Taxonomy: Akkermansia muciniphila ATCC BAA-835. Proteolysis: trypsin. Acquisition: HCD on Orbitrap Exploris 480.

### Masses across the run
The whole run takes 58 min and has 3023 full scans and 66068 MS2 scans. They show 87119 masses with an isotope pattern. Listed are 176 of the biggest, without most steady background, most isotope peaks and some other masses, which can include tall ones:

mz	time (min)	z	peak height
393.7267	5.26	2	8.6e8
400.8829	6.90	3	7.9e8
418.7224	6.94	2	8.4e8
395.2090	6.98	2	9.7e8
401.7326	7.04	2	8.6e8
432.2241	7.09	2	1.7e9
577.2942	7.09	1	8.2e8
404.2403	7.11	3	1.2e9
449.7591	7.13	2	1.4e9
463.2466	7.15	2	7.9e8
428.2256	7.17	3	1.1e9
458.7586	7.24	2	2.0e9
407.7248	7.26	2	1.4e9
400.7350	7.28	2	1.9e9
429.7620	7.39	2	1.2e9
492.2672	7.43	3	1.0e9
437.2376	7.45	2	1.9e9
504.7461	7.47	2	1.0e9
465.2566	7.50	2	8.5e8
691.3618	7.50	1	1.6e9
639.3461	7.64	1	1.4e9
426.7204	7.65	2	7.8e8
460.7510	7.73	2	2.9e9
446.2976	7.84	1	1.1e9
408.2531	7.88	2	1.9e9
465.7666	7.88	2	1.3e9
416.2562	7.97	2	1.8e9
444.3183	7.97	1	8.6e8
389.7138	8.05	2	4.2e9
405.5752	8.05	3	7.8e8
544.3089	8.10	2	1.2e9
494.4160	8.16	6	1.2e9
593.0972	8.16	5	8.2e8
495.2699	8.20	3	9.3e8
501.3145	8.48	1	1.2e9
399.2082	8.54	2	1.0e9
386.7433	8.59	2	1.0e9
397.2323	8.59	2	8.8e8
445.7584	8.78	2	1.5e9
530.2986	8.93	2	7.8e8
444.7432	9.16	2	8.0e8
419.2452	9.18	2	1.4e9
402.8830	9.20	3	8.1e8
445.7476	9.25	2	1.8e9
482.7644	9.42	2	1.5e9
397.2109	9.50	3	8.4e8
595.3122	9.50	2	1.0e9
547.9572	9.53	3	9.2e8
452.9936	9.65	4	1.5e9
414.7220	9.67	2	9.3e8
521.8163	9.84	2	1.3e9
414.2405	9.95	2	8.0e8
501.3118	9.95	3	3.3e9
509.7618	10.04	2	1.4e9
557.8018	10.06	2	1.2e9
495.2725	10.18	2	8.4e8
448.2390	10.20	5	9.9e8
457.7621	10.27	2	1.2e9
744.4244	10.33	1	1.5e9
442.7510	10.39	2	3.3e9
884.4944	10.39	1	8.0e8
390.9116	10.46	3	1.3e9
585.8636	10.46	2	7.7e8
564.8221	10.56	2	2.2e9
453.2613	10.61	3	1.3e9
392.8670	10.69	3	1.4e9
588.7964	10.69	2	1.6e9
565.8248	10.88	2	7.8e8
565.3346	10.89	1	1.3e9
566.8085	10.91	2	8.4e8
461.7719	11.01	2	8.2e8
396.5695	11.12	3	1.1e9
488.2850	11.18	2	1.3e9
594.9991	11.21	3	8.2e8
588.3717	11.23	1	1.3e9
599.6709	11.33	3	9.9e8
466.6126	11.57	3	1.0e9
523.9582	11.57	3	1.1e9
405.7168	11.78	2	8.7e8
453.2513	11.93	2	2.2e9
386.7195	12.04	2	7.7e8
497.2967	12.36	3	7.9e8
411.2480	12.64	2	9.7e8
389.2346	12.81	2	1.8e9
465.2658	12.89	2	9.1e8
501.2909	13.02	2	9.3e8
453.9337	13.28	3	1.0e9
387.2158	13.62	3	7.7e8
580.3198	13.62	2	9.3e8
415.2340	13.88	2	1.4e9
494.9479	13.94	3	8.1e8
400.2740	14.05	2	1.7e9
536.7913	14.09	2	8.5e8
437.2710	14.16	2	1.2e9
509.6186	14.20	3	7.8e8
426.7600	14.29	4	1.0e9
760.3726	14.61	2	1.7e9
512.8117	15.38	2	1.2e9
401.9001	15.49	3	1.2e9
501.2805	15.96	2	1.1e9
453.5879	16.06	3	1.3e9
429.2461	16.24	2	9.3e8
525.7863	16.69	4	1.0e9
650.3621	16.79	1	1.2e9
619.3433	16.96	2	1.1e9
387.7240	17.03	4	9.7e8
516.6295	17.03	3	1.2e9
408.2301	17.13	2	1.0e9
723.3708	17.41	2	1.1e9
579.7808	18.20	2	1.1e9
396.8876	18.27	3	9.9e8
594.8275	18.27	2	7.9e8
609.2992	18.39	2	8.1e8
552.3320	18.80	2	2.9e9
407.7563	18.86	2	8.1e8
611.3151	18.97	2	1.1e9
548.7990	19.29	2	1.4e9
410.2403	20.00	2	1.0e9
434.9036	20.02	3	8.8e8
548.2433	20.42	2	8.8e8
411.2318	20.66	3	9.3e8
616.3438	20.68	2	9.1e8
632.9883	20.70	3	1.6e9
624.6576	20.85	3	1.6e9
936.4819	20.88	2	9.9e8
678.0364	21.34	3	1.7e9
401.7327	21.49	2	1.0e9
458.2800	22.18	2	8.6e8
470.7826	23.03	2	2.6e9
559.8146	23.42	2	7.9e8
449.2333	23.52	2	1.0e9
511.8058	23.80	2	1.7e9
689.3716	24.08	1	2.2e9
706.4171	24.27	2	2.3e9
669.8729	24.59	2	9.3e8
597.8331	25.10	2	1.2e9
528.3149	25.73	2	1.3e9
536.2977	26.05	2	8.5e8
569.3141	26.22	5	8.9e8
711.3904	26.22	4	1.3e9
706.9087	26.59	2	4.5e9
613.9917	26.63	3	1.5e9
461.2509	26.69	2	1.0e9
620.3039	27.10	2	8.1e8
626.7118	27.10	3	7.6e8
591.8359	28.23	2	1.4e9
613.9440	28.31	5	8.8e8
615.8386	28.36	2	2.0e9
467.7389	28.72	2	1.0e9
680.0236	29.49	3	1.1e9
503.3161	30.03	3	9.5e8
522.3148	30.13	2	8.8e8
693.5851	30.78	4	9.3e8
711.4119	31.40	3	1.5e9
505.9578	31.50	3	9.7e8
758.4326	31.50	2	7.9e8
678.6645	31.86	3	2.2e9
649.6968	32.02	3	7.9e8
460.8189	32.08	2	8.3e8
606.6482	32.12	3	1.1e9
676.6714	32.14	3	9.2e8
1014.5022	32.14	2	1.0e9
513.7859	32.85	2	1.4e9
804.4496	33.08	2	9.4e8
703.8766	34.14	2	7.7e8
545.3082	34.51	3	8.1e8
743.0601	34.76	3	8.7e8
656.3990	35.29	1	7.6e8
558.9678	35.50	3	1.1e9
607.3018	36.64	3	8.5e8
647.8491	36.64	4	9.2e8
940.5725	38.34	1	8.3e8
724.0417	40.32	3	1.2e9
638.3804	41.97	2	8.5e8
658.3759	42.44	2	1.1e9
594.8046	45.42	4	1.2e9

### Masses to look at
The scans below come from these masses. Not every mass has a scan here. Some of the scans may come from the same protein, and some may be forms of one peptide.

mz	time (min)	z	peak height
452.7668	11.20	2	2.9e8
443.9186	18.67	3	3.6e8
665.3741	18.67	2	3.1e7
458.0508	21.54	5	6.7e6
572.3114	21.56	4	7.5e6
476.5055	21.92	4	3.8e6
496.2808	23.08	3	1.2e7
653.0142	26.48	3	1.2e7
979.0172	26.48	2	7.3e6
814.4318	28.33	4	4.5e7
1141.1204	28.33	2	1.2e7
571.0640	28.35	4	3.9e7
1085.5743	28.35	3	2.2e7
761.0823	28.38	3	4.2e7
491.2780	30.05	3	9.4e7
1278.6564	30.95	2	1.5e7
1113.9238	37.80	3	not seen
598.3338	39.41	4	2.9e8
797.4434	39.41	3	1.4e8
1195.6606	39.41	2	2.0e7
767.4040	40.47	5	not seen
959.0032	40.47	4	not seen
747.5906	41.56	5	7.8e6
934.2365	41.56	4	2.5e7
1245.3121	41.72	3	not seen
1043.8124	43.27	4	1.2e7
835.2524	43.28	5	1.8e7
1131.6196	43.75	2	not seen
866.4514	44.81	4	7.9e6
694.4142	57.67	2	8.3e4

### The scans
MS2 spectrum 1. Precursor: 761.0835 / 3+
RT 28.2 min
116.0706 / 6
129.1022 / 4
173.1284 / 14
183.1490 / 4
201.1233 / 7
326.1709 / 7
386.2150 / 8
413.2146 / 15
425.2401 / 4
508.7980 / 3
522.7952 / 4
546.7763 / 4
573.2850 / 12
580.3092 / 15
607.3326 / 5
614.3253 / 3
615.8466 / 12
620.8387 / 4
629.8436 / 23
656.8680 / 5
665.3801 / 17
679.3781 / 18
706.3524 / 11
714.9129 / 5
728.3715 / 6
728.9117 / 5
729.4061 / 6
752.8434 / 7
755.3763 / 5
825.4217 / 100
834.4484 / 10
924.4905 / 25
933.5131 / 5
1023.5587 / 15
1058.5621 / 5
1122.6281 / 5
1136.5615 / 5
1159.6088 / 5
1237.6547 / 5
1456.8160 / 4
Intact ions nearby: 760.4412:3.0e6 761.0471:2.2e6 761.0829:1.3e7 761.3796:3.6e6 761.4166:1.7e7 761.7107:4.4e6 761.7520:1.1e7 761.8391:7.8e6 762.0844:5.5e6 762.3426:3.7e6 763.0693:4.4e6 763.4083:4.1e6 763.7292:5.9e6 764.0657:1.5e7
Assigned peaks:
m/z 386.2150: y3+
m/z 614.3253: y5+
m/z 728.3715: y6+
m/z 825.4217: y7+
m/z 413.2146: y7++
m/z 924.4905: y8+
m/z 1023.5587: y9+
m/z 1122.6281: y10+
m/z 1237.6547: y11+
m/z 201.1233: b2+
m/z 706.3524: b6+
m/z 834.4484: b7+
m/z 522.7952: b9++
m/z 1159.6088: b10+
m/z 580.3092: b10++
m/z 629.8436: b11++
m/z 679.3781: b12++
m/z 1456.8160: b13+
m/z 728.9117: b13++
m/z 620.8387: b11-H2O++
m/z 173.1284: a2+
m/z 326.1709: PLD internal
m/z 425.2401: PLDV internal
Best candidate: TVYRADKPLDVVVPNLDNPR (prob. 0.99)
Source protein: Hyalurononglucosaminidase (Amuc_0052, B2ULA9)

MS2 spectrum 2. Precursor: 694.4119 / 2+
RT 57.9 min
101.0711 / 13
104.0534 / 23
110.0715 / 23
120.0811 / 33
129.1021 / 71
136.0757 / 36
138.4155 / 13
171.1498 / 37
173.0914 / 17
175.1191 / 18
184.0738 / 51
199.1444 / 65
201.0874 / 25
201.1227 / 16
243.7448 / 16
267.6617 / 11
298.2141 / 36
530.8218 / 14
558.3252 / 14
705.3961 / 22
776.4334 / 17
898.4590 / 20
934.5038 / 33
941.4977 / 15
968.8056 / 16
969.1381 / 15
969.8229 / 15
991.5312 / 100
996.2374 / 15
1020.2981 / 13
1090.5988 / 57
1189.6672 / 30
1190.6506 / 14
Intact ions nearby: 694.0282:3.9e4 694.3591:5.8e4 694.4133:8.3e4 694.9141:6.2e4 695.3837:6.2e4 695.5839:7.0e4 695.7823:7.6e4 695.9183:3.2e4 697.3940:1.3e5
Assigned peaks:
m/z 175.1191: y1+
m/z 558.3252: y5+
m/z 705.3961: y6+
m/z 776.4334: y7+
m/z 934.5038: y9+
m/z 991.5312: y10+
m/z 1090.5988: y11+
m/z 1189.6672: y12+
m/z 199.1444: b2+
m/z 298.2141: b3+
m/z 171.1498: a2+
m/z 101.0711: immonium Q
m/z 120.0811: immonium F
Best candidate: VVVVGSAAFAIQAR (prob. 0.90)
Source protein: Hyalurononglucosaminidase (Amuc_0052, B2ULA9)

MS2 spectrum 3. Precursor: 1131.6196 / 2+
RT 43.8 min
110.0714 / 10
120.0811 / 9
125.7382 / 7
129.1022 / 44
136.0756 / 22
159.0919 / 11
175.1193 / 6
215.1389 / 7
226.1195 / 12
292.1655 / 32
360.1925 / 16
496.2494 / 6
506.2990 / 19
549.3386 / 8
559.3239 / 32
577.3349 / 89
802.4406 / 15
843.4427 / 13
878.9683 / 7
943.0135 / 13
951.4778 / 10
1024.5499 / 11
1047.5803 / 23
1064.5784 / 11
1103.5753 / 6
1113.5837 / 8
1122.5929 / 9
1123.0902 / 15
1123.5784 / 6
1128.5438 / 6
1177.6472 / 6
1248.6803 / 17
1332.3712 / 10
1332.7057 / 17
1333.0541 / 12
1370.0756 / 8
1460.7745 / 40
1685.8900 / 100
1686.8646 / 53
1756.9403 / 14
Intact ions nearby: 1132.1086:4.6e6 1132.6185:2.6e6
Assigned peaks:
m/z 175.1193: y1+
m/z 496.2494: y4+
m/z 951.4778: y8+
m/z 1064.5784: y9+
m/z 1177.6472: y10+
m/z 1248.6803: y11+
m/z 1460.7745: y13+
m/z 1685.8900: y15+
m/z 843.4427: y15++
m/z 1756.9403: y16+
m/z 878.9683: y16++
m/z 943.0135: y17++
m/z 1024.5499: y18++
m/z 215.1389: b2+
m/z 506.2990: b4+
m/z 577.3349: b5+
m/z 802.4406: b7+
m/z 360.1925: b3-H2O+
m/z 559.3239: b5-H2O+
m/z 549.3386: a5+
m/z 1122.5929: precursor-H2O++
m/z 1123.0902: precursor-NH3++
m/z 226.1195: PQ internal
m/z 292.1655: YK internal
m/z 120.0811: immonium F
m/z 136.0756: immonium Y
Best candidate: LTYKAPQPDAIINEVIFSSR (prob. 0.90)
Source protein: Hyalurononglucosaminidase (Amuc_0052, B2ULA9)

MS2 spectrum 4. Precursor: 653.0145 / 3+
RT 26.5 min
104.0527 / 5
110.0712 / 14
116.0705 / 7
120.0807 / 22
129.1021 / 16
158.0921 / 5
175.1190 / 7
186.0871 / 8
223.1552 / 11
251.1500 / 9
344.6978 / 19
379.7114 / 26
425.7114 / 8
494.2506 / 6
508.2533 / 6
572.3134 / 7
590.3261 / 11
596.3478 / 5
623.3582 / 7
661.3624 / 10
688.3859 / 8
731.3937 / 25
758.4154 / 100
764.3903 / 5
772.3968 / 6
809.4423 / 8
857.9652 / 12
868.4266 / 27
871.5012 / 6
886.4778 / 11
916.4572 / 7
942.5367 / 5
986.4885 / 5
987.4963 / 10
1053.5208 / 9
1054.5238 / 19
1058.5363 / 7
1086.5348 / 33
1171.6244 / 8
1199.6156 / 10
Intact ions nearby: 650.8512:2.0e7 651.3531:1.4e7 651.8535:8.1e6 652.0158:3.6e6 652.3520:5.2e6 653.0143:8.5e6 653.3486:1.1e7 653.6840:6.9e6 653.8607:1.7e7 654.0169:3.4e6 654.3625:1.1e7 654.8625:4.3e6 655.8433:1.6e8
Assigned peaks:
m/z 175.1190: y1+
m/z 590.3261: y6+
m/z 661.3624: y7+
m/z 758.4154: y8+
m/z 379.7114: y8++
m/z 871.5012: y9+
m/z 942.5367: y10+
m/z 731.3937: y15++
m/z 868.4266: b9+
m/z 508.2533: b10++
m/z 1086.5348: b11+
m/z 1199.6156: b12+
m/z 158.0921: y1-NH3+
m/z 572.3134: y6-H2O+
m/z 425.7114: b9-H2O++
m/z 1058.5363: a11+
m/z 1171.6244: a12+
m/z 186.0871: NA internal
m/z 120.0807: immonium F
Best candidate: RNAGPGVSEFAIPAGTSAVR (prob. 0.90)
Source protein: Hyalurononglucosaminidase (Amuc_0052, B2ULA9)

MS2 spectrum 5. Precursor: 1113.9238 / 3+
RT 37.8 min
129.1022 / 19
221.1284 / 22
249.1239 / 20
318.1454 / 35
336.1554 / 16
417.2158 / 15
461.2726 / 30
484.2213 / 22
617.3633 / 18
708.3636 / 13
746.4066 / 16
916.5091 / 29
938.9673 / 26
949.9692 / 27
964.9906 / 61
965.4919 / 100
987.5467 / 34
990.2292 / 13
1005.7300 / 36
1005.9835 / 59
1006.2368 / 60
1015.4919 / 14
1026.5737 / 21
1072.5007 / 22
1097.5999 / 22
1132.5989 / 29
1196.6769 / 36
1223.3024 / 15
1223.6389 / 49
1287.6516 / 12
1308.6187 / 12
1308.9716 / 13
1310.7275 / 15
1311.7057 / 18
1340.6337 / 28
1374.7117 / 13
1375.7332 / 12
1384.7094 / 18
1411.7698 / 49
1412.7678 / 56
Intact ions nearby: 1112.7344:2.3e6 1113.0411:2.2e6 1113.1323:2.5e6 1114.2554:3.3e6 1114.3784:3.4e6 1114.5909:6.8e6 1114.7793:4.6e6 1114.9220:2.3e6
Assigned peaks:
m/z 461.2726: y4+
m/z 617.3633: y6+
m/z 746.4066: y7+
m/z 916.5091: y9+
m/z 987.5467: y10+
m/z 1374.7117: y14+
m/z 964.9906: y20++
m/z 1026.5737: b9+
m/z 1097.5999: b10+
m/z 1196.6769: b11+
m/z 1310.7275: b12+
m/z 1411.7698: b13+
m/z 129.1022: y1-H2O+
m/z 484.2213: PPSAM internal
m/z 965.4919: y20++ isotope
m/z 1412.7678: b13+ isotope
Best candidate: AVWTAVREIAVNTPPSAMASSNVAGLEGVSVQK (prob. 0.85)
Source protein: Hyalurononglucosaminidase (Amuc_0052, B2ULA9)

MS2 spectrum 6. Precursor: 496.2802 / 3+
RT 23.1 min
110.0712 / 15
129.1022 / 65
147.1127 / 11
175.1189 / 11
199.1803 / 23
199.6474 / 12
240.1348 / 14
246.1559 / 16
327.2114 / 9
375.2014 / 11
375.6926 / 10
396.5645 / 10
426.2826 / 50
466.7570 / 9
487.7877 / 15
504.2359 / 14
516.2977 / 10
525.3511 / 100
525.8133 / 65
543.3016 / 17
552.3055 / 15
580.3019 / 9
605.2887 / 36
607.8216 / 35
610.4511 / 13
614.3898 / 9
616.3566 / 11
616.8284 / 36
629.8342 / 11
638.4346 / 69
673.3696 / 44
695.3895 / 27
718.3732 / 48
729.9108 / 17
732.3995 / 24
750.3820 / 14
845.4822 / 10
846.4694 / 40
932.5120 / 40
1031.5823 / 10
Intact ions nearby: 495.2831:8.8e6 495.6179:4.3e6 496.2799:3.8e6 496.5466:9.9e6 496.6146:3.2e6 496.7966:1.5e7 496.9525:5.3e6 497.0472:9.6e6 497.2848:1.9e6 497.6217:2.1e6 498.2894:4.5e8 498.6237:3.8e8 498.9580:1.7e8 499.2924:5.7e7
Assigned peaks:
m/z 147.1127: y1+
m/z 732.3995: y6+
m/z 845.4822: y7+
m/z 932.5120: y8+
m/z 466.7570: y8++
m/z 1031.5823: y9+
m/z 516.2977: y9++
m/z 616.3566: y11++
m/z 695.3895: y13++
m/z 129.1022: y1-H2O+
Best candidate: PGTSLVSLSDRNLK (prob. 0.99)
Source protein: Hyalurononglucosaminidase (Amuc_0052, B2ULA9)

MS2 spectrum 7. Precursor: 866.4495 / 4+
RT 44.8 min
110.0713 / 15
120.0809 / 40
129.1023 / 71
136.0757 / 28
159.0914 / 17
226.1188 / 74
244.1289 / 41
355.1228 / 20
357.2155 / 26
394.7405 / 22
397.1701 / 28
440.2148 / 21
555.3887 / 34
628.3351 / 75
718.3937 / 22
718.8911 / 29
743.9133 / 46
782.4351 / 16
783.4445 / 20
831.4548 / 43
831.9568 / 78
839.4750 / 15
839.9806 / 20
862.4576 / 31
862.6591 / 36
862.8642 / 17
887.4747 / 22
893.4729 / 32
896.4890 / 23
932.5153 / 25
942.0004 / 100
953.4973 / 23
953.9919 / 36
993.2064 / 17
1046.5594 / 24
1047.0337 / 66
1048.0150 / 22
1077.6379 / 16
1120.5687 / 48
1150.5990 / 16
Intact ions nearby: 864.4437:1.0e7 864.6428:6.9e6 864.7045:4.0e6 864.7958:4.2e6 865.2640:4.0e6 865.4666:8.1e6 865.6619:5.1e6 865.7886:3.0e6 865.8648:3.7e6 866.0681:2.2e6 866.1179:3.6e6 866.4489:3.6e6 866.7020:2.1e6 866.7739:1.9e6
Assigned peaks:
m/z 932.5153: y8+
m/z 743.9133: y14++
m/z 893.4729: y17++
m/z 942.0004: y18++
m/z 628.3351: y18+++
m/z 129.1023: y1-H2O+
m/z 357.2155: y3-NH3+
m/z 355.1228: b3-H2O+
m/z 397.1701: PPSD internal
m/z 120.0809: immonium F
Best candidate: EQDIVLNMFKFDVPPSDPGTSLVSLSDRNLK isolated at M+1 (prob. 0.55)
Source protein: Hyalurononglucosaminidase (Amuc_0052, B2ULA9), if the peptide is right

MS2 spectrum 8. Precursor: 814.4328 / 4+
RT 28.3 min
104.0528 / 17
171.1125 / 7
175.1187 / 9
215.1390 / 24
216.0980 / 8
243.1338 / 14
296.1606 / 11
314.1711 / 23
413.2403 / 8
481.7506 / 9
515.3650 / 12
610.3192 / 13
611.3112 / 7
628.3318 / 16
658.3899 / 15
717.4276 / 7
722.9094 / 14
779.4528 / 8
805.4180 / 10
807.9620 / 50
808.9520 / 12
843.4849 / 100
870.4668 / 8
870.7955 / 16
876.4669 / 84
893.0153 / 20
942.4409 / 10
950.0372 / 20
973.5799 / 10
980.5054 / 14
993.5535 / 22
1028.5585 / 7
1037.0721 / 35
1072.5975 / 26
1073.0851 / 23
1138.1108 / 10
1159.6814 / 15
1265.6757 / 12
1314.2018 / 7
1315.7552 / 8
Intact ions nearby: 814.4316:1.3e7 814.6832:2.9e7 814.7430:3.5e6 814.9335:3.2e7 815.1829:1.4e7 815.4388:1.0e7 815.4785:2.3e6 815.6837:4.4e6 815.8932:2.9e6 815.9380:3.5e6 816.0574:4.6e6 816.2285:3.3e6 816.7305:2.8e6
Assigned peaks:
m/z 175.1187: y1+
m/z 515.3650: y4+
m/z 717.4276: y6+
m/z 973.5799: y8+
m/z 1159.6814: y10+
m/z 658.3899: y12++
m/z 722.9094: y13++
m/z 779.4528: y14++
m/z 807.9620: y15++
m/z 843.4849: y16++
m/z 893.0153: y17++
m/z 950.0372: y18++
m/z 993.5535: y19++
m/z 1037.0721: y20++
m/z 1072.5975: y21++
m/z 1138.1108: y22++
m/z 1265.6757: y25++
m/z 1314.2018: y26++
m/z 876.4669: y26+++
m/z 243.1338: b2+
m/z 314.1711: b3+
m/z 413.2403: b4+
m/z 628.3318: b6+
m/z 980.5054: b10+
m/z 1028.5585: y20-NH3++
m/z 296.1606: b3-H2O+
m/z 610.3192: b6-H2O+
m/z 611.3112: b6-NH3+
m/z 805.4180: b8-NH3+
m/z 215.1390: a2+
m/z 171.1125: AV internal
m/z 216.0980: NT internal
m/z 104.0528: immonium M
Best candidate: EIAVNTPPSAMASSNVAGLEGVSVQKSDKIVR (prob. 0.99)
Source protein: Hyalurononglucosaminidase (Amuc_0052, B2ULA9)

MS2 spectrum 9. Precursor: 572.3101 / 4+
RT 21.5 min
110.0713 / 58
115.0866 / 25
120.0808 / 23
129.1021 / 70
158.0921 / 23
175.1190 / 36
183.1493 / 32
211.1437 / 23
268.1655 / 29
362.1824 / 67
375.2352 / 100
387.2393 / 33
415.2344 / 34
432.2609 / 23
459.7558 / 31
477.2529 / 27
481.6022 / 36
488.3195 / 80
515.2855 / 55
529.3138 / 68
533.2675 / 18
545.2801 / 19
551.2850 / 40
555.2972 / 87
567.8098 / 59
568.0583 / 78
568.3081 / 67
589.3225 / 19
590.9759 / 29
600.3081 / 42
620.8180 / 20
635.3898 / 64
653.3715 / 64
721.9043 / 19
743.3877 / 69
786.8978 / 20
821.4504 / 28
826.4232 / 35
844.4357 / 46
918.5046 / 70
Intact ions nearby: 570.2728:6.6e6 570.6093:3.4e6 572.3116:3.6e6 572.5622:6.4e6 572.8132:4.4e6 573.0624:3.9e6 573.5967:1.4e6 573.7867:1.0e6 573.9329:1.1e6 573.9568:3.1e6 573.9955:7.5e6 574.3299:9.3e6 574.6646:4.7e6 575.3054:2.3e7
Assigned peaks:
m/z 175.1190: y1+
m/z 375.2352: y3+
m/z 488.3195: y4+
m/z 635.3898: y5+
m/z 821.4504: y7+
m/z 918.5046: y8+
m/z 459.7558: y8++
m/z 589.3225: y10++
m/z 653.3715: y11++
m/z 721.9043: y12++
m/z 481.6022: y12+++
m/z 515.2855: y13+++
m/z 743.3877: b6+
m/z 844.4357: b7+
m/z 555.2972: b9++
m/z 620.8180: b10++
m/z 826.4232: b14++
m/z 551.2850: b14+++
m/z 600.3081: b15+++
m/z 158.0921: y1-NH3+
m/z 567.8098: precursor-H2O++++
m/z 568.0583: precursor-NH3++++
m/z 110.0713: immonium H
m/z 120.0808: immonium F
m/z 568.3081: precursor-NH3++++ isotope
Best candidate: INRVMETHKMKPGEFISLR (prob. 0.99)
Source protein: Hyalurononglucosaminidase (Amuc_0052, B2ULA9)

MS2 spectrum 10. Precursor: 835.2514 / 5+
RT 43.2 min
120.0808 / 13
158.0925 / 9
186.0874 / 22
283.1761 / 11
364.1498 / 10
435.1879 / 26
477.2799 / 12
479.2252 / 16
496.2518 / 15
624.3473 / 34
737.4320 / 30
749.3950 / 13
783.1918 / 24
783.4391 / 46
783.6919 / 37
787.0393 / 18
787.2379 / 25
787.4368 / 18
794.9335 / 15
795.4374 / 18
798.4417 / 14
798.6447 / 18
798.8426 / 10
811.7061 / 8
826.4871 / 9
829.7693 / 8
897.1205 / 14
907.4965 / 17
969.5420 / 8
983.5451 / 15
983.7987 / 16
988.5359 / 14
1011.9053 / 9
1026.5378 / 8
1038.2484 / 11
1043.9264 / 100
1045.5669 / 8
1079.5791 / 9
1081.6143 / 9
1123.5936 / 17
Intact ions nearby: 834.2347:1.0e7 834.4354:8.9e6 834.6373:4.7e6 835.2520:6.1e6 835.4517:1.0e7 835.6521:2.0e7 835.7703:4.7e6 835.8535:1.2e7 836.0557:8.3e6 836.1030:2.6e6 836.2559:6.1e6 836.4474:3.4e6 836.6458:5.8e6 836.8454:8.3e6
Assigned peaks:
m/z 477.2799: y4+
m/z 624.3473: y5+
m/z 737.4320: y6+
m/z 1079.5791: y9+
m/z 794.9335: y14++
m/z 907.4965: y16++
m/z 1081.6143: y30+++
m/z 186.0874: b2+
m/z 496.2518: b6+
m/z 479.2252: b6-NH3+
m/z 158.0925: a2+
m/z 364.1498: SEF internal
m/z 435.1879: SEFA internal
m/z 120.0808: immonium F
m/z 795.4374: y14++ isotope
Best candidate: NAGPGVSEFAIPAGTSAVRLTYKAPQPDAIINEVIFSSRK (prob. 0.90)
Source protein: Hyalurononglucosaminidase (Amuc_0052, B2ULA9)

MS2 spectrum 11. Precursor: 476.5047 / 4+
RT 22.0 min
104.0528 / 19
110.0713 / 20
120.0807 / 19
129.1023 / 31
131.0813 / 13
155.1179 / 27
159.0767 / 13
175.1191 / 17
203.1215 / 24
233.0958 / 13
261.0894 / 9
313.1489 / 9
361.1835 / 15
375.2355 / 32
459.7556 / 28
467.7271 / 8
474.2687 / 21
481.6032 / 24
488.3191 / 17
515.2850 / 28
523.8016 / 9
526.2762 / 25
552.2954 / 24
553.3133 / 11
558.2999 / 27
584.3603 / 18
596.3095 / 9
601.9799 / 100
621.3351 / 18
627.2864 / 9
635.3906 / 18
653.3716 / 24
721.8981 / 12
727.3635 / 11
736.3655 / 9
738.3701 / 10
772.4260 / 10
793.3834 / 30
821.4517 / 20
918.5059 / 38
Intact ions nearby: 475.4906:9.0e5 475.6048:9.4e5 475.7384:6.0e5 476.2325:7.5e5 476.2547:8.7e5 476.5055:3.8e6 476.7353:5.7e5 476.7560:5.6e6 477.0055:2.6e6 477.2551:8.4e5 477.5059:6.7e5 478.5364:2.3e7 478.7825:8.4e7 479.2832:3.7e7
Compared with scan 9, this peptide measures about 383.22 Da lighter. Recurring here: scan 9's y5+, y7+, y8+, y8++, y11++, y12++, y12+++ and y13+++.
Assigned peaks:
m/z 175.1191: y1+
m/z 375.2355: y3+
m/z 488.3191: y4+
m/z 635.3906: y5+
m/z 821.4517: y7+
m/z 918.5059: y8+
m/z 459.7556: y8++
m/z 523.8016: y9++
m/z 653.3716: y11++
m/z 721.8981: y12++
m/z 481.6032: y12+++
m/z 772.4260: y13++
m/z 515.2850: y13+++
m/z 558.2999: y14+++
m/z 601.9799: y15+++
m/z 203.1215: a2+
m/z 233.0958: ME-CO internal
m/z 261.0894: ME internal
m/z 104.0528: immonium M
m/z 110.0713: immonium H
m/z 120.0807: immonium F
Best candidate: VMETHKMKPGEFISLR (prob. 0.99)
Source protein: Hyalurononglucosaminidase (Amuc_0052, B2ULA9)
Further peaks fit a co-eluting peptide: GTGDFLEGR, 2+, precursor 476.23. Ions: b2+ 159.0767, y3+ 361.1835, y4+ 474.2687, y5+ 621.3351, y6+ 736.3655, y7+ 793.3834

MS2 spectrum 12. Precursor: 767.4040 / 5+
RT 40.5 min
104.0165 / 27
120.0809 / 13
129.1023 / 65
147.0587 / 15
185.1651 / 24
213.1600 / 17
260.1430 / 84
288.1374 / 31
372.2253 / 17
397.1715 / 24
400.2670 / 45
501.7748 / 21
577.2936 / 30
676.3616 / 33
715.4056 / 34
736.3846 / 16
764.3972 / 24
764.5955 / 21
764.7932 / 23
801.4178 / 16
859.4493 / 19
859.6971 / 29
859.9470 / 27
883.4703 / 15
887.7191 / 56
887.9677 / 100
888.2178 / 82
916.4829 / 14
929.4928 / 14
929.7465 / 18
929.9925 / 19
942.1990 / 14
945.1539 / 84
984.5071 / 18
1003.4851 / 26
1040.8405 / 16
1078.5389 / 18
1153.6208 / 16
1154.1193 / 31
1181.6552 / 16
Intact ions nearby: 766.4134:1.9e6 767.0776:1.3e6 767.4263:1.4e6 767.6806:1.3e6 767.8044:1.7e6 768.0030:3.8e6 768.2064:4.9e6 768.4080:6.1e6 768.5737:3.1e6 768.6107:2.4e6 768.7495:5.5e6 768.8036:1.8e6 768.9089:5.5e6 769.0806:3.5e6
Assigned peaks:
m/z 577.2936: y5+
m/z 676.3616: y6+
m/z 764.3972: y15++
m/z 213.1600: b2+
m/z 736.3846: b19+++
m/z 1153.6208: b20++
m/z 859.4493: y8-NH3+
m/z 185.1651: a2+
m/z 120.0809: immonium F
m/z 1154.1193: b20++ isotope
Best candidate: LVNKSGKEQDIVLNMFKFDVPPSDPGTSLVSLSDR (prob. 0.60)
Source protein: Hyalurononglucosaminidase (Amuc_0052, B2ULA9), if the peptide is right

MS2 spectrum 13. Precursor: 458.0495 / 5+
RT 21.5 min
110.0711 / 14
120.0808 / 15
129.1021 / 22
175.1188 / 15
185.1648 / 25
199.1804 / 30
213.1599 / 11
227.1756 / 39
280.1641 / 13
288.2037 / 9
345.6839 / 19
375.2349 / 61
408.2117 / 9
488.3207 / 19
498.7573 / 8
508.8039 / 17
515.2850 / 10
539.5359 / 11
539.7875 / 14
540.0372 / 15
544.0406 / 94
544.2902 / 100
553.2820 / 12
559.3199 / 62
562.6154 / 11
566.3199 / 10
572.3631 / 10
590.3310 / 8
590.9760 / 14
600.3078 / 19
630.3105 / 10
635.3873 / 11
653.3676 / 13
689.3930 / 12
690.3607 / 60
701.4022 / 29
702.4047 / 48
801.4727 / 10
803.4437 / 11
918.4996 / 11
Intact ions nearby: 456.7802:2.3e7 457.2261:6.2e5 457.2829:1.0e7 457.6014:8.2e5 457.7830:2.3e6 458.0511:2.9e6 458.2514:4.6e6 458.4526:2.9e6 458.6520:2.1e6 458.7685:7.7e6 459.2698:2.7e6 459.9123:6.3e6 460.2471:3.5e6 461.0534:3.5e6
The same neutral mass as scan 9, in a different charge state and at about the same time. Shared peaks include scan 9's b15+++, y1+, y3+, y4+, y5+, y8+, y11++ and y13+++.
Assigned peaks:
m/z 175.1188: y1+
m/z 288.2037: y2+
m/z 375.2349: y3+
m/z 488.3207: y4+
m/z 635.3873: y5+
m/z 918.4996: y8+
m/z 653.3676: y11++
m/z 515.2850: y13+++
m/z 600.3078: b15+++
m/z 803.4437: y7-H2O+
m/z 110.0711: immonium H
m/z 120.0808: immonium F
Best candidate: INRVMETHKMKPGEFISLR (prob. 0.90)
Source protein: Hyalurononglucosaminidase (Amuc_0052, B2ULA9)

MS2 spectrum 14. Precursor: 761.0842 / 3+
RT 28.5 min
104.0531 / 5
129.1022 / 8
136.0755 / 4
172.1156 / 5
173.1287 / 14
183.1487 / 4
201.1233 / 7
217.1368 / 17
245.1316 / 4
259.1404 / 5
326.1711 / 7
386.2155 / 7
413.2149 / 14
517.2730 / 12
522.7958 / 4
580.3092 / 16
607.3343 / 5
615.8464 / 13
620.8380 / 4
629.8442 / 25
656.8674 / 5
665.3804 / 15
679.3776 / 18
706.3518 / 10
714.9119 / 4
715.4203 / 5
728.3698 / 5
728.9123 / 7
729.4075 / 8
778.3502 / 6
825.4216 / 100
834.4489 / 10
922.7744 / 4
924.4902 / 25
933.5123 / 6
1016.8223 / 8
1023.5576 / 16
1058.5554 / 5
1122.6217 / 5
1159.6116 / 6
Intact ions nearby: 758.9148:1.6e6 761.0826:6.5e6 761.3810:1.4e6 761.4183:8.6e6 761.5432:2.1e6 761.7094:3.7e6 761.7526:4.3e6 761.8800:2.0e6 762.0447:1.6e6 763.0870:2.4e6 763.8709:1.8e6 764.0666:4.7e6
Same precursor as scan 1 and at about the same time. The peaks in common include that scan's b13++, y3+, y6+, y7+, y7++, y8+, y9+ and y10+.
Assigned peaks:
m/z 386.2155: y3+
m/z 728.3698: y6+
m/z 825.4216: y7+
m/z 413.2149: y7++
m/z 924.4902: y8+
m/z 1023.5576: y9+
m/z 1122.6217: y10+
m/z 201.1233: b2+
m/z 706.3518: b6+
m/z 834.4489: b7+
m/z 522.7958: b9++
m/z 1159.6116: b10+
m/z 580.3092: b10++
m/z 629.8442: b11++
m/z 679.3776: b12++
m/z 728.9123: b13++
m/z 620.8380: b11-H2O++
m/z 173.1287: a2+
m/z 326.1711: PLD internal
m/z 136.0755: immonium Y
m/z 729.4075: b13++ isotope
Best candidate: TVYRADKPLDVVVPNLDNPR (prob. 0.99)
Source protein: Hyalurononglucosaminidase (Amuc_0052, B2ULA9)

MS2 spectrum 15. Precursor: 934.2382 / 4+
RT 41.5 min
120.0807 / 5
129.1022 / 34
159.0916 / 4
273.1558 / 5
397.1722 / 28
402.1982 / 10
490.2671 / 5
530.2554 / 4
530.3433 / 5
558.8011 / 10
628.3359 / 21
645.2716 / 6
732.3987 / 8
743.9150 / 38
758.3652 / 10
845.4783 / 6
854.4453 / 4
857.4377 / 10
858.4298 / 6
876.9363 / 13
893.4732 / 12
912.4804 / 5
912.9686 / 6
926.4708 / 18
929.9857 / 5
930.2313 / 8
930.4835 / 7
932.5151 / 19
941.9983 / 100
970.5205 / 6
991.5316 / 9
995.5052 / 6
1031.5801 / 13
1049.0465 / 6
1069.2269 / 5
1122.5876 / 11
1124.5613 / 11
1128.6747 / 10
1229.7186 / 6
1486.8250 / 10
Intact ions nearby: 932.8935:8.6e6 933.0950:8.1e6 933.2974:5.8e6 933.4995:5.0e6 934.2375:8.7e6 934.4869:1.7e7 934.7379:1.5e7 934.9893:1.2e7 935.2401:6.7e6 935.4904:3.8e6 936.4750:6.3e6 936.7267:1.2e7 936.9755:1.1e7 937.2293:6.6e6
Relative to scan 6, the neutral mass is about 2247.10 Da heavier. Recurring here: that scan's y6+, y7+, y8+ and y9+.
Assigned peaks:
m/z 530.3433: y4+
m/z 732.3987: y6+
m/z 845.4783: y7+
m/z 932.5151: y8+
m/z 1031.5801: y9+
m/z 1486.8250: y14+
m/z 743.9150: y14++
m/z 893.4732: y17++
m/z 941.9983: y18++
m/z 628.3359: y18+++
m/z 991.5316: y19++
m/z 1049.0465: y20++
m/z 1122.5876: y21++
m/z 912.4804: y33++++
m/z 273.1558: b3+
m/z 402.1982: b4+
m/z 530.2554: b5+
m/z 758.3652: b7+
m/z 857.4377: b8+
m/z 970.5205: b9+
m/z 876.9363: b15++
m/z 926.4708: b16++
m/z 1124.5613: b20++
m/z 129.1022: y1-H2O+
m/z 929.9857: precursor-NH3++++
m/z 397.1722: PPSD internal
m/z 490.2671: KFDV internal
m/z 120.0807: immonium F
m/z 930.2313: precursor-NH3++++ isotope
m/z 930.4835: precursor-NH3++++ 2nd isotope
Best candidate: SGKEQDIVLNMFKFDVPPSDPGTSLVSLSDRNLK (prob. 0.99)
Source protein: Hyalurononglucosaminidase (Amuc_0052, B2ULA9)

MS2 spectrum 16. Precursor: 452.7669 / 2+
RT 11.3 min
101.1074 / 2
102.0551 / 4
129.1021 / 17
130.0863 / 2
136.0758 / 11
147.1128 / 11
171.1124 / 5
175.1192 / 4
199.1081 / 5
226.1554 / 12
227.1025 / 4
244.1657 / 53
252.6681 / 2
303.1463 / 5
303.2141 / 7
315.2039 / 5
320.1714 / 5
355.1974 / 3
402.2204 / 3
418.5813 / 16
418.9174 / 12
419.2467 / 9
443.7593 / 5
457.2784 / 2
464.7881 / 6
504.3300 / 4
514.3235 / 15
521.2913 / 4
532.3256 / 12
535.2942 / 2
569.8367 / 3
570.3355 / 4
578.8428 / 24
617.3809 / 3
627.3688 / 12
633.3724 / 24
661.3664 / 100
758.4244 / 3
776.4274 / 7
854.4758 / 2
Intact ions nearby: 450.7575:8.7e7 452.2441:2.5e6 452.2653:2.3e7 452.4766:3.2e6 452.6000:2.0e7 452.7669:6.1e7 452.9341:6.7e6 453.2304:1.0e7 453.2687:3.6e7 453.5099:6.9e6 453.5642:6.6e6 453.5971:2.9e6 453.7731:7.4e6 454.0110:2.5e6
Assigned peaks:
m/z 147.1128: y1+
m/z 244.1657: y2+
m/z 320.1714: b2+
m/z 532.3256: b4+
m/z 661.3664: b5+
m/z 758.4244: b6+
m/z 129.1021: y1-H2O+
m/z 130.0863: y1-NH3+
m/z 226.1554: y2-H2O+
m/z 355.1974: y3-H2O+
m/z 303.1463: b2-NH3+
m/z 504.3300: a4+
m/z 633.3724: a5+
m/z 443.7593: precursor-H2O++
m/z 199.1081: EP-CO internal
m/z 227.1025: EP internal
m/z 101.1074: immonium K
m/z 102.0551: immonium E
m/z 136.0758: immonium Y
Best candidate: YRVIEPK (prob. 0.99)
Source protein: Hyalurononglucosaminidase (Amuc_0052, B2ULA9)

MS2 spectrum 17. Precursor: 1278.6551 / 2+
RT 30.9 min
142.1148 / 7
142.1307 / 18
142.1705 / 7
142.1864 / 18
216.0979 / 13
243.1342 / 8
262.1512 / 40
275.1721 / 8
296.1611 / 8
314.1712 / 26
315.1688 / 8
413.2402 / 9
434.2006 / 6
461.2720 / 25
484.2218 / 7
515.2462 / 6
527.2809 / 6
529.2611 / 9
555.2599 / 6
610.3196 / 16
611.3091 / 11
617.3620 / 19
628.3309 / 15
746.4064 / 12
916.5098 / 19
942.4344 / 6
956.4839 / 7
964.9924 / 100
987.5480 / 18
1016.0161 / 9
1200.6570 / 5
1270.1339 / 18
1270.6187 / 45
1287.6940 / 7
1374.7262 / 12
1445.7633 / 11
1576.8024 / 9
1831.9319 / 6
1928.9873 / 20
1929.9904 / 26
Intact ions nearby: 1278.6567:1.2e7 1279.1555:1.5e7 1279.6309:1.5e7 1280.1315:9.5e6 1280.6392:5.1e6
Compared with scan 8, this peptide measures about 698.41 Da lighter. The peaks in common include scan 8's b2+, b3+, b4+ and b6+. Shifted by that mass, divided by the ion's charge: scan 8's y8+ to 275.1721 (y2+ here), y10+ to 461.2720 (y4+ here), y26++ to 964.9924 (y20++ here).
Assigned peaks:
m/z 275.1721: y2+
m/z 461.2720: y4+
m/z 617.3620: y6+
m/z 746.4064: y7+
m/z 916.5098: y9+
m/z 987.5480: y10+
m/z 1200.6570: y12+
m/z 1287.6940: y13+
m/z 1374.7262: y14+
m/z 1445.7633: y15+
m/z 1576.8024: y16+
m/z 1831.9319: y19+
m/z 1928.9873: y20+
m/z 964.9924: y20++
m/z 243.1342: b2+
m/z 314.1712: b3+
m/z 413.2402: b4+
m/z 527.2809: b5+
m/z 628.3309: b6+
m/z 956.4839: y20-NH3++
m/z 296.1611: b3-H2O+
m/z 610.3196: b6-H2O+
m/z 611.3091: b6-NH3+
m/z 1270.1339: precursor-NH3++
m/z 216.0979: NT internal
m/z 315.1688: VNT internal
m/z 484.2218: PPSAM internal
m/z 555.2599: PPSAMA internal
m/z 1929.9904: y20+ isotope
Best candidate: EIAVNTPPSAMASSNVAGLEGVSVQK (prob. 0.99)
Source protein: Hyalurononglucosaminidase (Amuc_0052, B2ULA9)

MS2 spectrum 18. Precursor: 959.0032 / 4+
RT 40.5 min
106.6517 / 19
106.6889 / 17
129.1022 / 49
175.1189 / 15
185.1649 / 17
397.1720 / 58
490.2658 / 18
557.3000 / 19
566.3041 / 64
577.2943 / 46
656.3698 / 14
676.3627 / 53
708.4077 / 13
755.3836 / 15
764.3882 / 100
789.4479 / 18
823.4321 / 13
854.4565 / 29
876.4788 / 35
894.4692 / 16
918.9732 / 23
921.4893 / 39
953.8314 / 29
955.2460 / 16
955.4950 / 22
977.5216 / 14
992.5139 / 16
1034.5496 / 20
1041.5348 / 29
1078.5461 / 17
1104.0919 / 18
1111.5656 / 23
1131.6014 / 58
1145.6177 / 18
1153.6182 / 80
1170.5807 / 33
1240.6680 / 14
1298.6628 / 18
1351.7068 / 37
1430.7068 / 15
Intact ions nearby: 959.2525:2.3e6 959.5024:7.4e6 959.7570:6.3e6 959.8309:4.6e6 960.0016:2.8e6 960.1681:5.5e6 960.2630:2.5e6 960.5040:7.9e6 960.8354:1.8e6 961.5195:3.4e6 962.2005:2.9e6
Assigned peaks:
m/z 175.1189: y1+
m/z 490.2658: y4+
m/z 577.2943: y5+
m/z 676.3627: y6+
m/z 789.4479: y7+
m/z 876.4788: y8+
m/z 977.5216: y9+
m/z 1034.5496: y10+
m/z 1131.6014: y11+
m/z 566.3041: y11++
m/z 1430.7068: y14+
m/z 764.3882: y15++
m/z 656.3698: b12++
m/z 557.3000: b15+++
m/z 1104.0919: b19++
m/z 1153.6182: b20++
m/z 1351.7068: b24++
m/z 755.3836: y15-H2O++
m/z 185.1649: a2+
m/z 397.1720: PPSD internal
Best candidate: LVNKSGKEQDIVLNMFKFDVPPSDPGTSLVSLSDR (prob. 0.90)
Source protein: Hyalurononglucosaminidase (Amuc_0052, B2ULA9)
Further peaks fit a co-eluting peptide: DGTPLTARDLFYTKKEFADLVSYAR, 3+, precursor 959.83. Ions: y6+ 708.4077, y7+ 823.4321, y8+ 894.4692, y9+ 1041.5348, y10+ 1170.5807

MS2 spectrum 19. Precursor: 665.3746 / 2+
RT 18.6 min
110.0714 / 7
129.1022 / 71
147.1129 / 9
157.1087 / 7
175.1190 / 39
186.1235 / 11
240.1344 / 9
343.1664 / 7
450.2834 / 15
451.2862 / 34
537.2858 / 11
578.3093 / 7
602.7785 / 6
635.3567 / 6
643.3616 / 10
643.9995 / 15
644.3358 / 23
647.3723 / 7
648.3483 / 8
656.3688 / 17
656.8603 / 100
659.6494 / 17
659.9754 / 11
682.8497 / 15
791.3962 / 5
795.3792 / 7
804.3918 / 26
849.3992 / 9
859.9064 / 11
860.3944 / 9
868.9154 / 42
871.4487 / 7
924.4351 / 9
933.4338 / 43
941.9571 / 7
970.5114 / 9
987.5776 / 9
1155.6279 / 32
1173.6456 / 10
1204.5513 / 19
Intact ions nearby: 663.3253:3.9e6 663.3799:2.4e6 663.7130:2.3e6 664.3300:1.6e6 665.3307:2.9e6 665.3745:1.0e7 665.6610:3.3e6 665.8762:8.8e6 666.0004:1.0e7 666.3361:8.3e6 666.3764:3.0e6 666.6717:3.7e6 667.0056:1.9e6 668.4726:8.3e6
Assigned peaks:
m/z 175.1190: y1+
m/z 987.5776: y9+
m/z 1173.6456: y11+
m/z 343.1664: b3+
m/z 871.4487: b8+
m/z 970.5114: b9+
m/z 1155.6279: b11+
m/z 578.3093: b11++
m/z 157.1087: y1-H2O+
m/z 656.3688: precursor-H2O++
m/z 656.8603: precursor-NH3++
Best candidate: RGEGAWTLVGKR (prob. 0.90)
Source protein: Hyalurononglucosaminidase (Amuc_0052, B2ULA9)

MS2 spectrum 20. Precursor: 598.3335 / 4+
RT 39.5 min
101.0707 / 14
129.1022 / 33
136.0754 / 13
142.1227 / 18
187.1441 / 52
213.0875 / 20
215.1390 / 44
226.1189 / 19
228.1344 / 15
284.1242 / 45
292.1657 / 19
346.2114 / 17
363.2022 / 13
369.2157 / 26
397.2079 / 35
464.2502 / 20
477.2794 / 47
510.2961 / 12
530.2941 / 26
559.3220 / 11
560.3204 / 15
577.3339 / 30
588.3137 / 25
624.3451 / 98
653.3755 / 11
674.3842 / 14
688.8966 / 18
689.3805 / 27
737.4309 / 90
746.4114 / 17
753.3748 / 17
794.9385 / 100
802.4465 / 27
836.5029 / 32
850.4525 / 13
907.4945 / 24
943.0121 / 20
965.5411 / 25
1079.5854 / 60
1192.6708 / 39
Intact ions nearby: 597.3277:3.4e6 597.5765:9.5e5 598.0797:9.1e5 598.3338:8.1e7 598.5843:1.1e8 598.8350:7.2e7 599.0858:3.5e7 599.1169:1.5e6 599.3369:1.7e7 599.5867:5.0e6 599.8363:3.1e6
Against scan 3, this peptide measures about 128.08 Da heavier. The peaks in common include that scan's b2+, b5+ and b7+. Shifted by that mass, divided by the ion's charge: scan 3's y4+ to 624.3451 (y5+ here), y9+ to 1192.6708 (y10+ here), y15++ to 907.4945 (y16++ here), y16++ to 943.0121 (y17++ here).
Assigned peaks:
m/z 477.2794: y4+
m/z 624.3451: y5+
m/z 737.4309: y6+
m/z 369.2157: y6++
m/z 836.5029: y7+
m/z 965.5411: y8+
m/z 1079.5854: y9+
m/z 1192.6708: y10+
m/z 653.3755: y11++
m/z 688.8966: y12++
m/z 746.4114: y13++
m/z 794.9385: y14++
m/z 530.2941: y14+++
m/z 907.4945: y16++
m/z 943.0121: y17++
m/z 215.1390: b2+
m/z 577.3339: b5+
m/z 674.3842: b6+
m/z 802.4465: b7+
m/z 129.1022: y1-H2O+
m/z 850.4525: y15-NH3++
m/z 559.3220: b5-H2O+
m/z 187.1441: a2+
m/z 213.0875: PD internal
m/z 226.1189: PQ internal
m/z 228.1344: IN internal
m/z 284.1242: PDA internal
m/z 292.1657: YK internal
m/z 363.2022: YKA internal
m/z 397.2079: PDAI internal
m/z 464.2502: TYKA internal
m/z 101.0707: immonium Q
m/z 136.0754: immonium Y
Best candidate: LTYKAPQPDAIINEVIFSSRK (prob. 0.99)
Source protein: Hyalurononglucosaminidase (Amuc_0052, B2ULA9)

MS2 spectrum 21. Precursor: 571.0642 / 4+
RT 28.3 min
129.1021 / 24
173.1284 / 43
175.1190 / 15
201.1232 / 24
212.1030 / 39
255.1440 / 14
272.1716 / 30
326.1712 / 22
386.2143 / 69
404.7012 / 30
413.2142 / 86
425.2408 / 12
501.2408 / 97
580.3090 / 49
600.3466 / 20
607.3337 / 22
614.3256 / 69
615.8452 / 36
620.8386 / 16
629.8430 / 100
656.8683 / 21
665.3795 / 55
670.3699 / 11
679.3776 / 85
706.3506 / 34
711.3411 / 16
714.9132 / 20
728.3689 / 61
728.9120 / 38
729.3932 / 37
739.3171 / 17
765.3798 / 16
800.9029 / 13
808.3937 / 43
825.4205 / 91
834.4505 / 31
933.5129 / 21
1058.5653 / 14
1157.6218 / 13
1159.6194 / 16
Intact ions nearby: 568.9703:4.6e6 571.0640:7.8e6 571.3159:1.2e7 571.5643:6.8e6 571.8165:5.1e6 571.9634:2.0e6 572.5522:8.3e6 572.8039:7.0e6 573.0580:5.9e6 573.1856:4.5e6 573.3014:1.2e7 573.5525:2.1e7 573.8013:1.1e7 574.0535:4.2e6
The same neutral mass as scan 1, in a different charge state and at about the same time. The peaks in common include that scan's b11++, b12++, b13++, y3+, y5+, y6+, y7+ and y7++.
Assigned peaks:
m/z 175.1190: y1+
m/z 272.1716: y2+
m/z 386.2143: y3+
m/z 501.2408: y4+
m/z 614.3256: y5+
m/z 728.3689: y6+
m/z 825.4205: y7+
m/z 413.2142: y7++
m/z 201.1232: b2+
m/z 706.3506: b6+
m/z 834.4505: b7+
m/z 1159.6194: b10+
m/z 580.3090: b10++
m/z 629.8430: b11++
m/z 679.3776: b12++
m/z 728.9120: b13++
m/z 255.1440: y2-NH3+
m/z 711.3411: y6-NH3+
m/z 808.3937: y7-NH3+
m/z 404.7012: y7-NH3++
m/z 620.8386: b11-H2O++
m/z 670.3699: b12-H2O++
m/z 173.1284: a2+
m/z 212.1030: PN internal
m/z 326.1712: PLD internal
m/z 425.2408: PLDV internal
Best candidate: TVYRADKPLDVVVPNLDNPR (prob. 0.99)
Source protein: Hyalurononglucosaminidase (Amuc_0052, B2ULA9)

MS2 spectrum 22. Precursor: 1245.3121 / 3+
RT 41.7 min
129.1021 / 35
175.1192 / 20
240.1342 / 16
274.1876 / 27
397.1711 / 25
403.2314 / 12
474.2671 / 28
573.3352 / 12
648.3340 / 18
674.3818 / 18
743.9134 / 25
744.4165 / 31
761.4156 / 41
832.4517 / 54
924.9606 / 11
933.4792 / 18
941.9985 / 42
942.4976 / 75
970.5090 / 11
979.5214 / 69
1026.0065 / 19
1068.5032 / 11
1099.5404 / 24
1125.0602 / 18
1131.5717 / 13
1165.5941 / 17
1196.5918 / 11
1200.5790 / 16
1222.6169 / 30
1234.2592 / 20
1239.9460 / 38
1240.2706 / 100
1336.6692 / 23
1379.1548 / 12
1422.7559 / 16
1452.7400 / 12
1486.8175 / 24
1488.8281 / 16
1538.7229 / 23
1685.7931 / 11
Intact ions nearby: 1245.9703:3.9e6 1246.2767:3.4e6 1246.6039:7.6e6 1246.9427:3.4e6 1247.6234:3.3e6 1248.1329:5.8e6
Same neutral mass as scan 15, in a different charge state and at about the same time. Recurring here: that scan's b9+, y14+, y14++ and y18++.
Assigned peaks:
m/z 1486.8175: y14+
m/z 743.9134: y14++
m/z 941.9985: y18++
m/z 970.5090: b9+
m/z 129.1021: y1-H2O+
m/z 933.4792: y18-NH3++
m/z 744.4165: y14++ isotope
m/z 942.4976: y18++ isotope
Best candidate: SGKEQDIVLNMFKFDVPPSDPGTSLVSLSDRNLK (prob. 0.60)
Source protein: Hyalurononglucosaminidase (Amuc_0052, B2ULA9), if the peptide is right

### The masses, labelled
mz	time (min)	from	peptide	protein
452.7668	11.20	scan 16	YRVIEPK	Hyalurononglucosaminidase (B2ULA9)
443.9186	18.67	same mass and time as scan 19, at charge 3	RGEGAWTLVGKR	Hyalurononglucosaminidase (B2ULA9)
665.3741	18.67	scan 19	RGEGAWTLVGKR	Hyalurononglucosaminidase (B2ULA9)
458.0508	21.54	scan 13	INRVMETHKMKPGEFISLR	Hyalurononglucosaminidase (B2ULA9)
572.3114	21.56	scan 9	INRVMETHKMKPGEFISLR	Hyalurononglucosaminidase (B2ULA9)
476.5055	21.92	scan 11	VMETHKMKPGEFISLR	Hyalurononglucosaminidase (B2ULA9)
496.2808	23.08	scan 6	PGTSLVSLSDRNLK	Hyalurononglucosaminidase (B2ULA9)
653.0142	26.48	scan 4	RNAGPGVSEFAIPAGTSAVR	Hyalurononglucosaminidase (B2ULA9)
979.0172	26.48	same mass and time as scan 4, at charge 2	RNAGPGVSEFAIPAGTSAVR	Hyalurononglucosaminidase (B2ULA9)
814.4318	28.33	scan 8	EIAVNTPPSAMASSNVAGLEGVSVQKSDKIVR	Hyalurononglucosaminidase (B2ULA9)
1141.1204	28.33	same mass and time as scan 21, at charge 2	TVYRADKPLDVVVPNLDNPR	Hyalurononglucosaminidase (B2ULA9)
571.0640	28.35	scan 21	TVYRADKPLDVVVPNLDNPR	Hyalurononglucosaminidase (B2ULA9)
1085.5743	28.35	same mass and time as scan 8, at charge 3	EIAVNTPPSAMASSNVAGLEGVSVQKSDKIVR	Hyalurononglucosaminidase (B2ULA9)
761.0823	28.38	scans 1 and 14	TVYRADKPLDVVVPNLDNPR	Hyalurononglucosaminidase (B2ULA9)
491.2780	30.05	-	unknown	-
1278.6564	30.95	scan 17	EIAVNTPPSAMASSNVAGLEGVSVQK	Hyalurononglucosaminidase (B2ULA9)
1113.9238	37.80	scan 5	AVWTAVREIAVNTPPSAMASSNVAGLEGVSVQK	Hyalurononglucosaminidase (B2ULA9)
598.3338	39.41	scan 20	LTYKAPQPDAIINEVIFSSRK	Hyalurononglucosaminidase (B2ULA9)
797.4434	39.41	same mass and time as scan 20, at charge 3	LTYKAPQPDAIINEVIFSSRK	Hyalurononglucosaminidase (B2ULA9)
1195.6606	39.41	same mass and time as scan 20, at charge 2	LTYKAPQPDAIINEVIFSSRK	Hyalurononglucosaminidase (B2ULA9)
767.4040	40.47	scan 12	LVNKSGKEQDIVLNMFKFDVPPSDPGTSLVSLSDR (uncertain)	Hyalurononglucosaminidase (B2ULA9), if the peptide is right
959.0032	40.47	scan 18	LVNKSGKEQDIVLNMFKFDVPPSDPGTSLVSLSDR	Hyalurononglucosaminidase (B2ULA9)
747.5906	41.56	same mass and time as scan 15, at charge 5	SGKEQDIVLNMFKFDVPPSDPGTSLVSLSDRNLK	Hyalurononglucosaminidase (B2ULA9)
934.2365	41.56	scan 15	SGKEQDIVLNMFKFDVPPSDPGTSLVSLSDRNLK	Hyalurononglucosaminidase (B2ULA9)
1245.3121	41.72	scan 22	SGKEQDIVLNMFKFDVPPSDPGTSLVSLSDRNLK (uncertain)	Hyalurononglucosaminidase (B2ULA9), if the peptide is right
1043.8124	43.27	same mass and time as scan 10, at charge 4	NAGPGVSEFAIPAGTSAVRLTYKAPQPDAIINEVIFSSRK	Hyalurononglucosaminidase (B2ULA9)
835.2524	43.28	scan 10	NAGPGVSEFAIPAGTSAVRLTYKAPQPDAIINEVIFSSRK	Hyalurononglucosaminidase (B2ULA9)
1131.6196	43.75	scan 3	LTYKAPQPDAIINEVIFSSR	Hyalurononglucosaminidase (B2ULA9)
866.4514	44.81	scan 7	EQDIVLNMFKFDVPPSDPGTSLVSLSDRNLK isolated at M+1 (uncertain)	Hyalurononglucosaminidase (B2ULA9), if the peptide is right
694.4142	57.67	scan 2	VVVVGSAAFAIQAR	Hyalurononglucosaminidase (B2ULA9)

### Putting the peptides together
- Scans 1, 2, 3, 4, 5, 6, 8, 9, 10, 11, 13, 14, 15, 16, 17, 18, 19, 20 and 21: 16 peptides of Hyalurononglucosaminidase (Amuc_0052, B2ULA9). These scans cover residues 694-700, 707-764, 827-884 and 888-953 of its 953 residues. Scans 7, 12 and 22 may belong here too.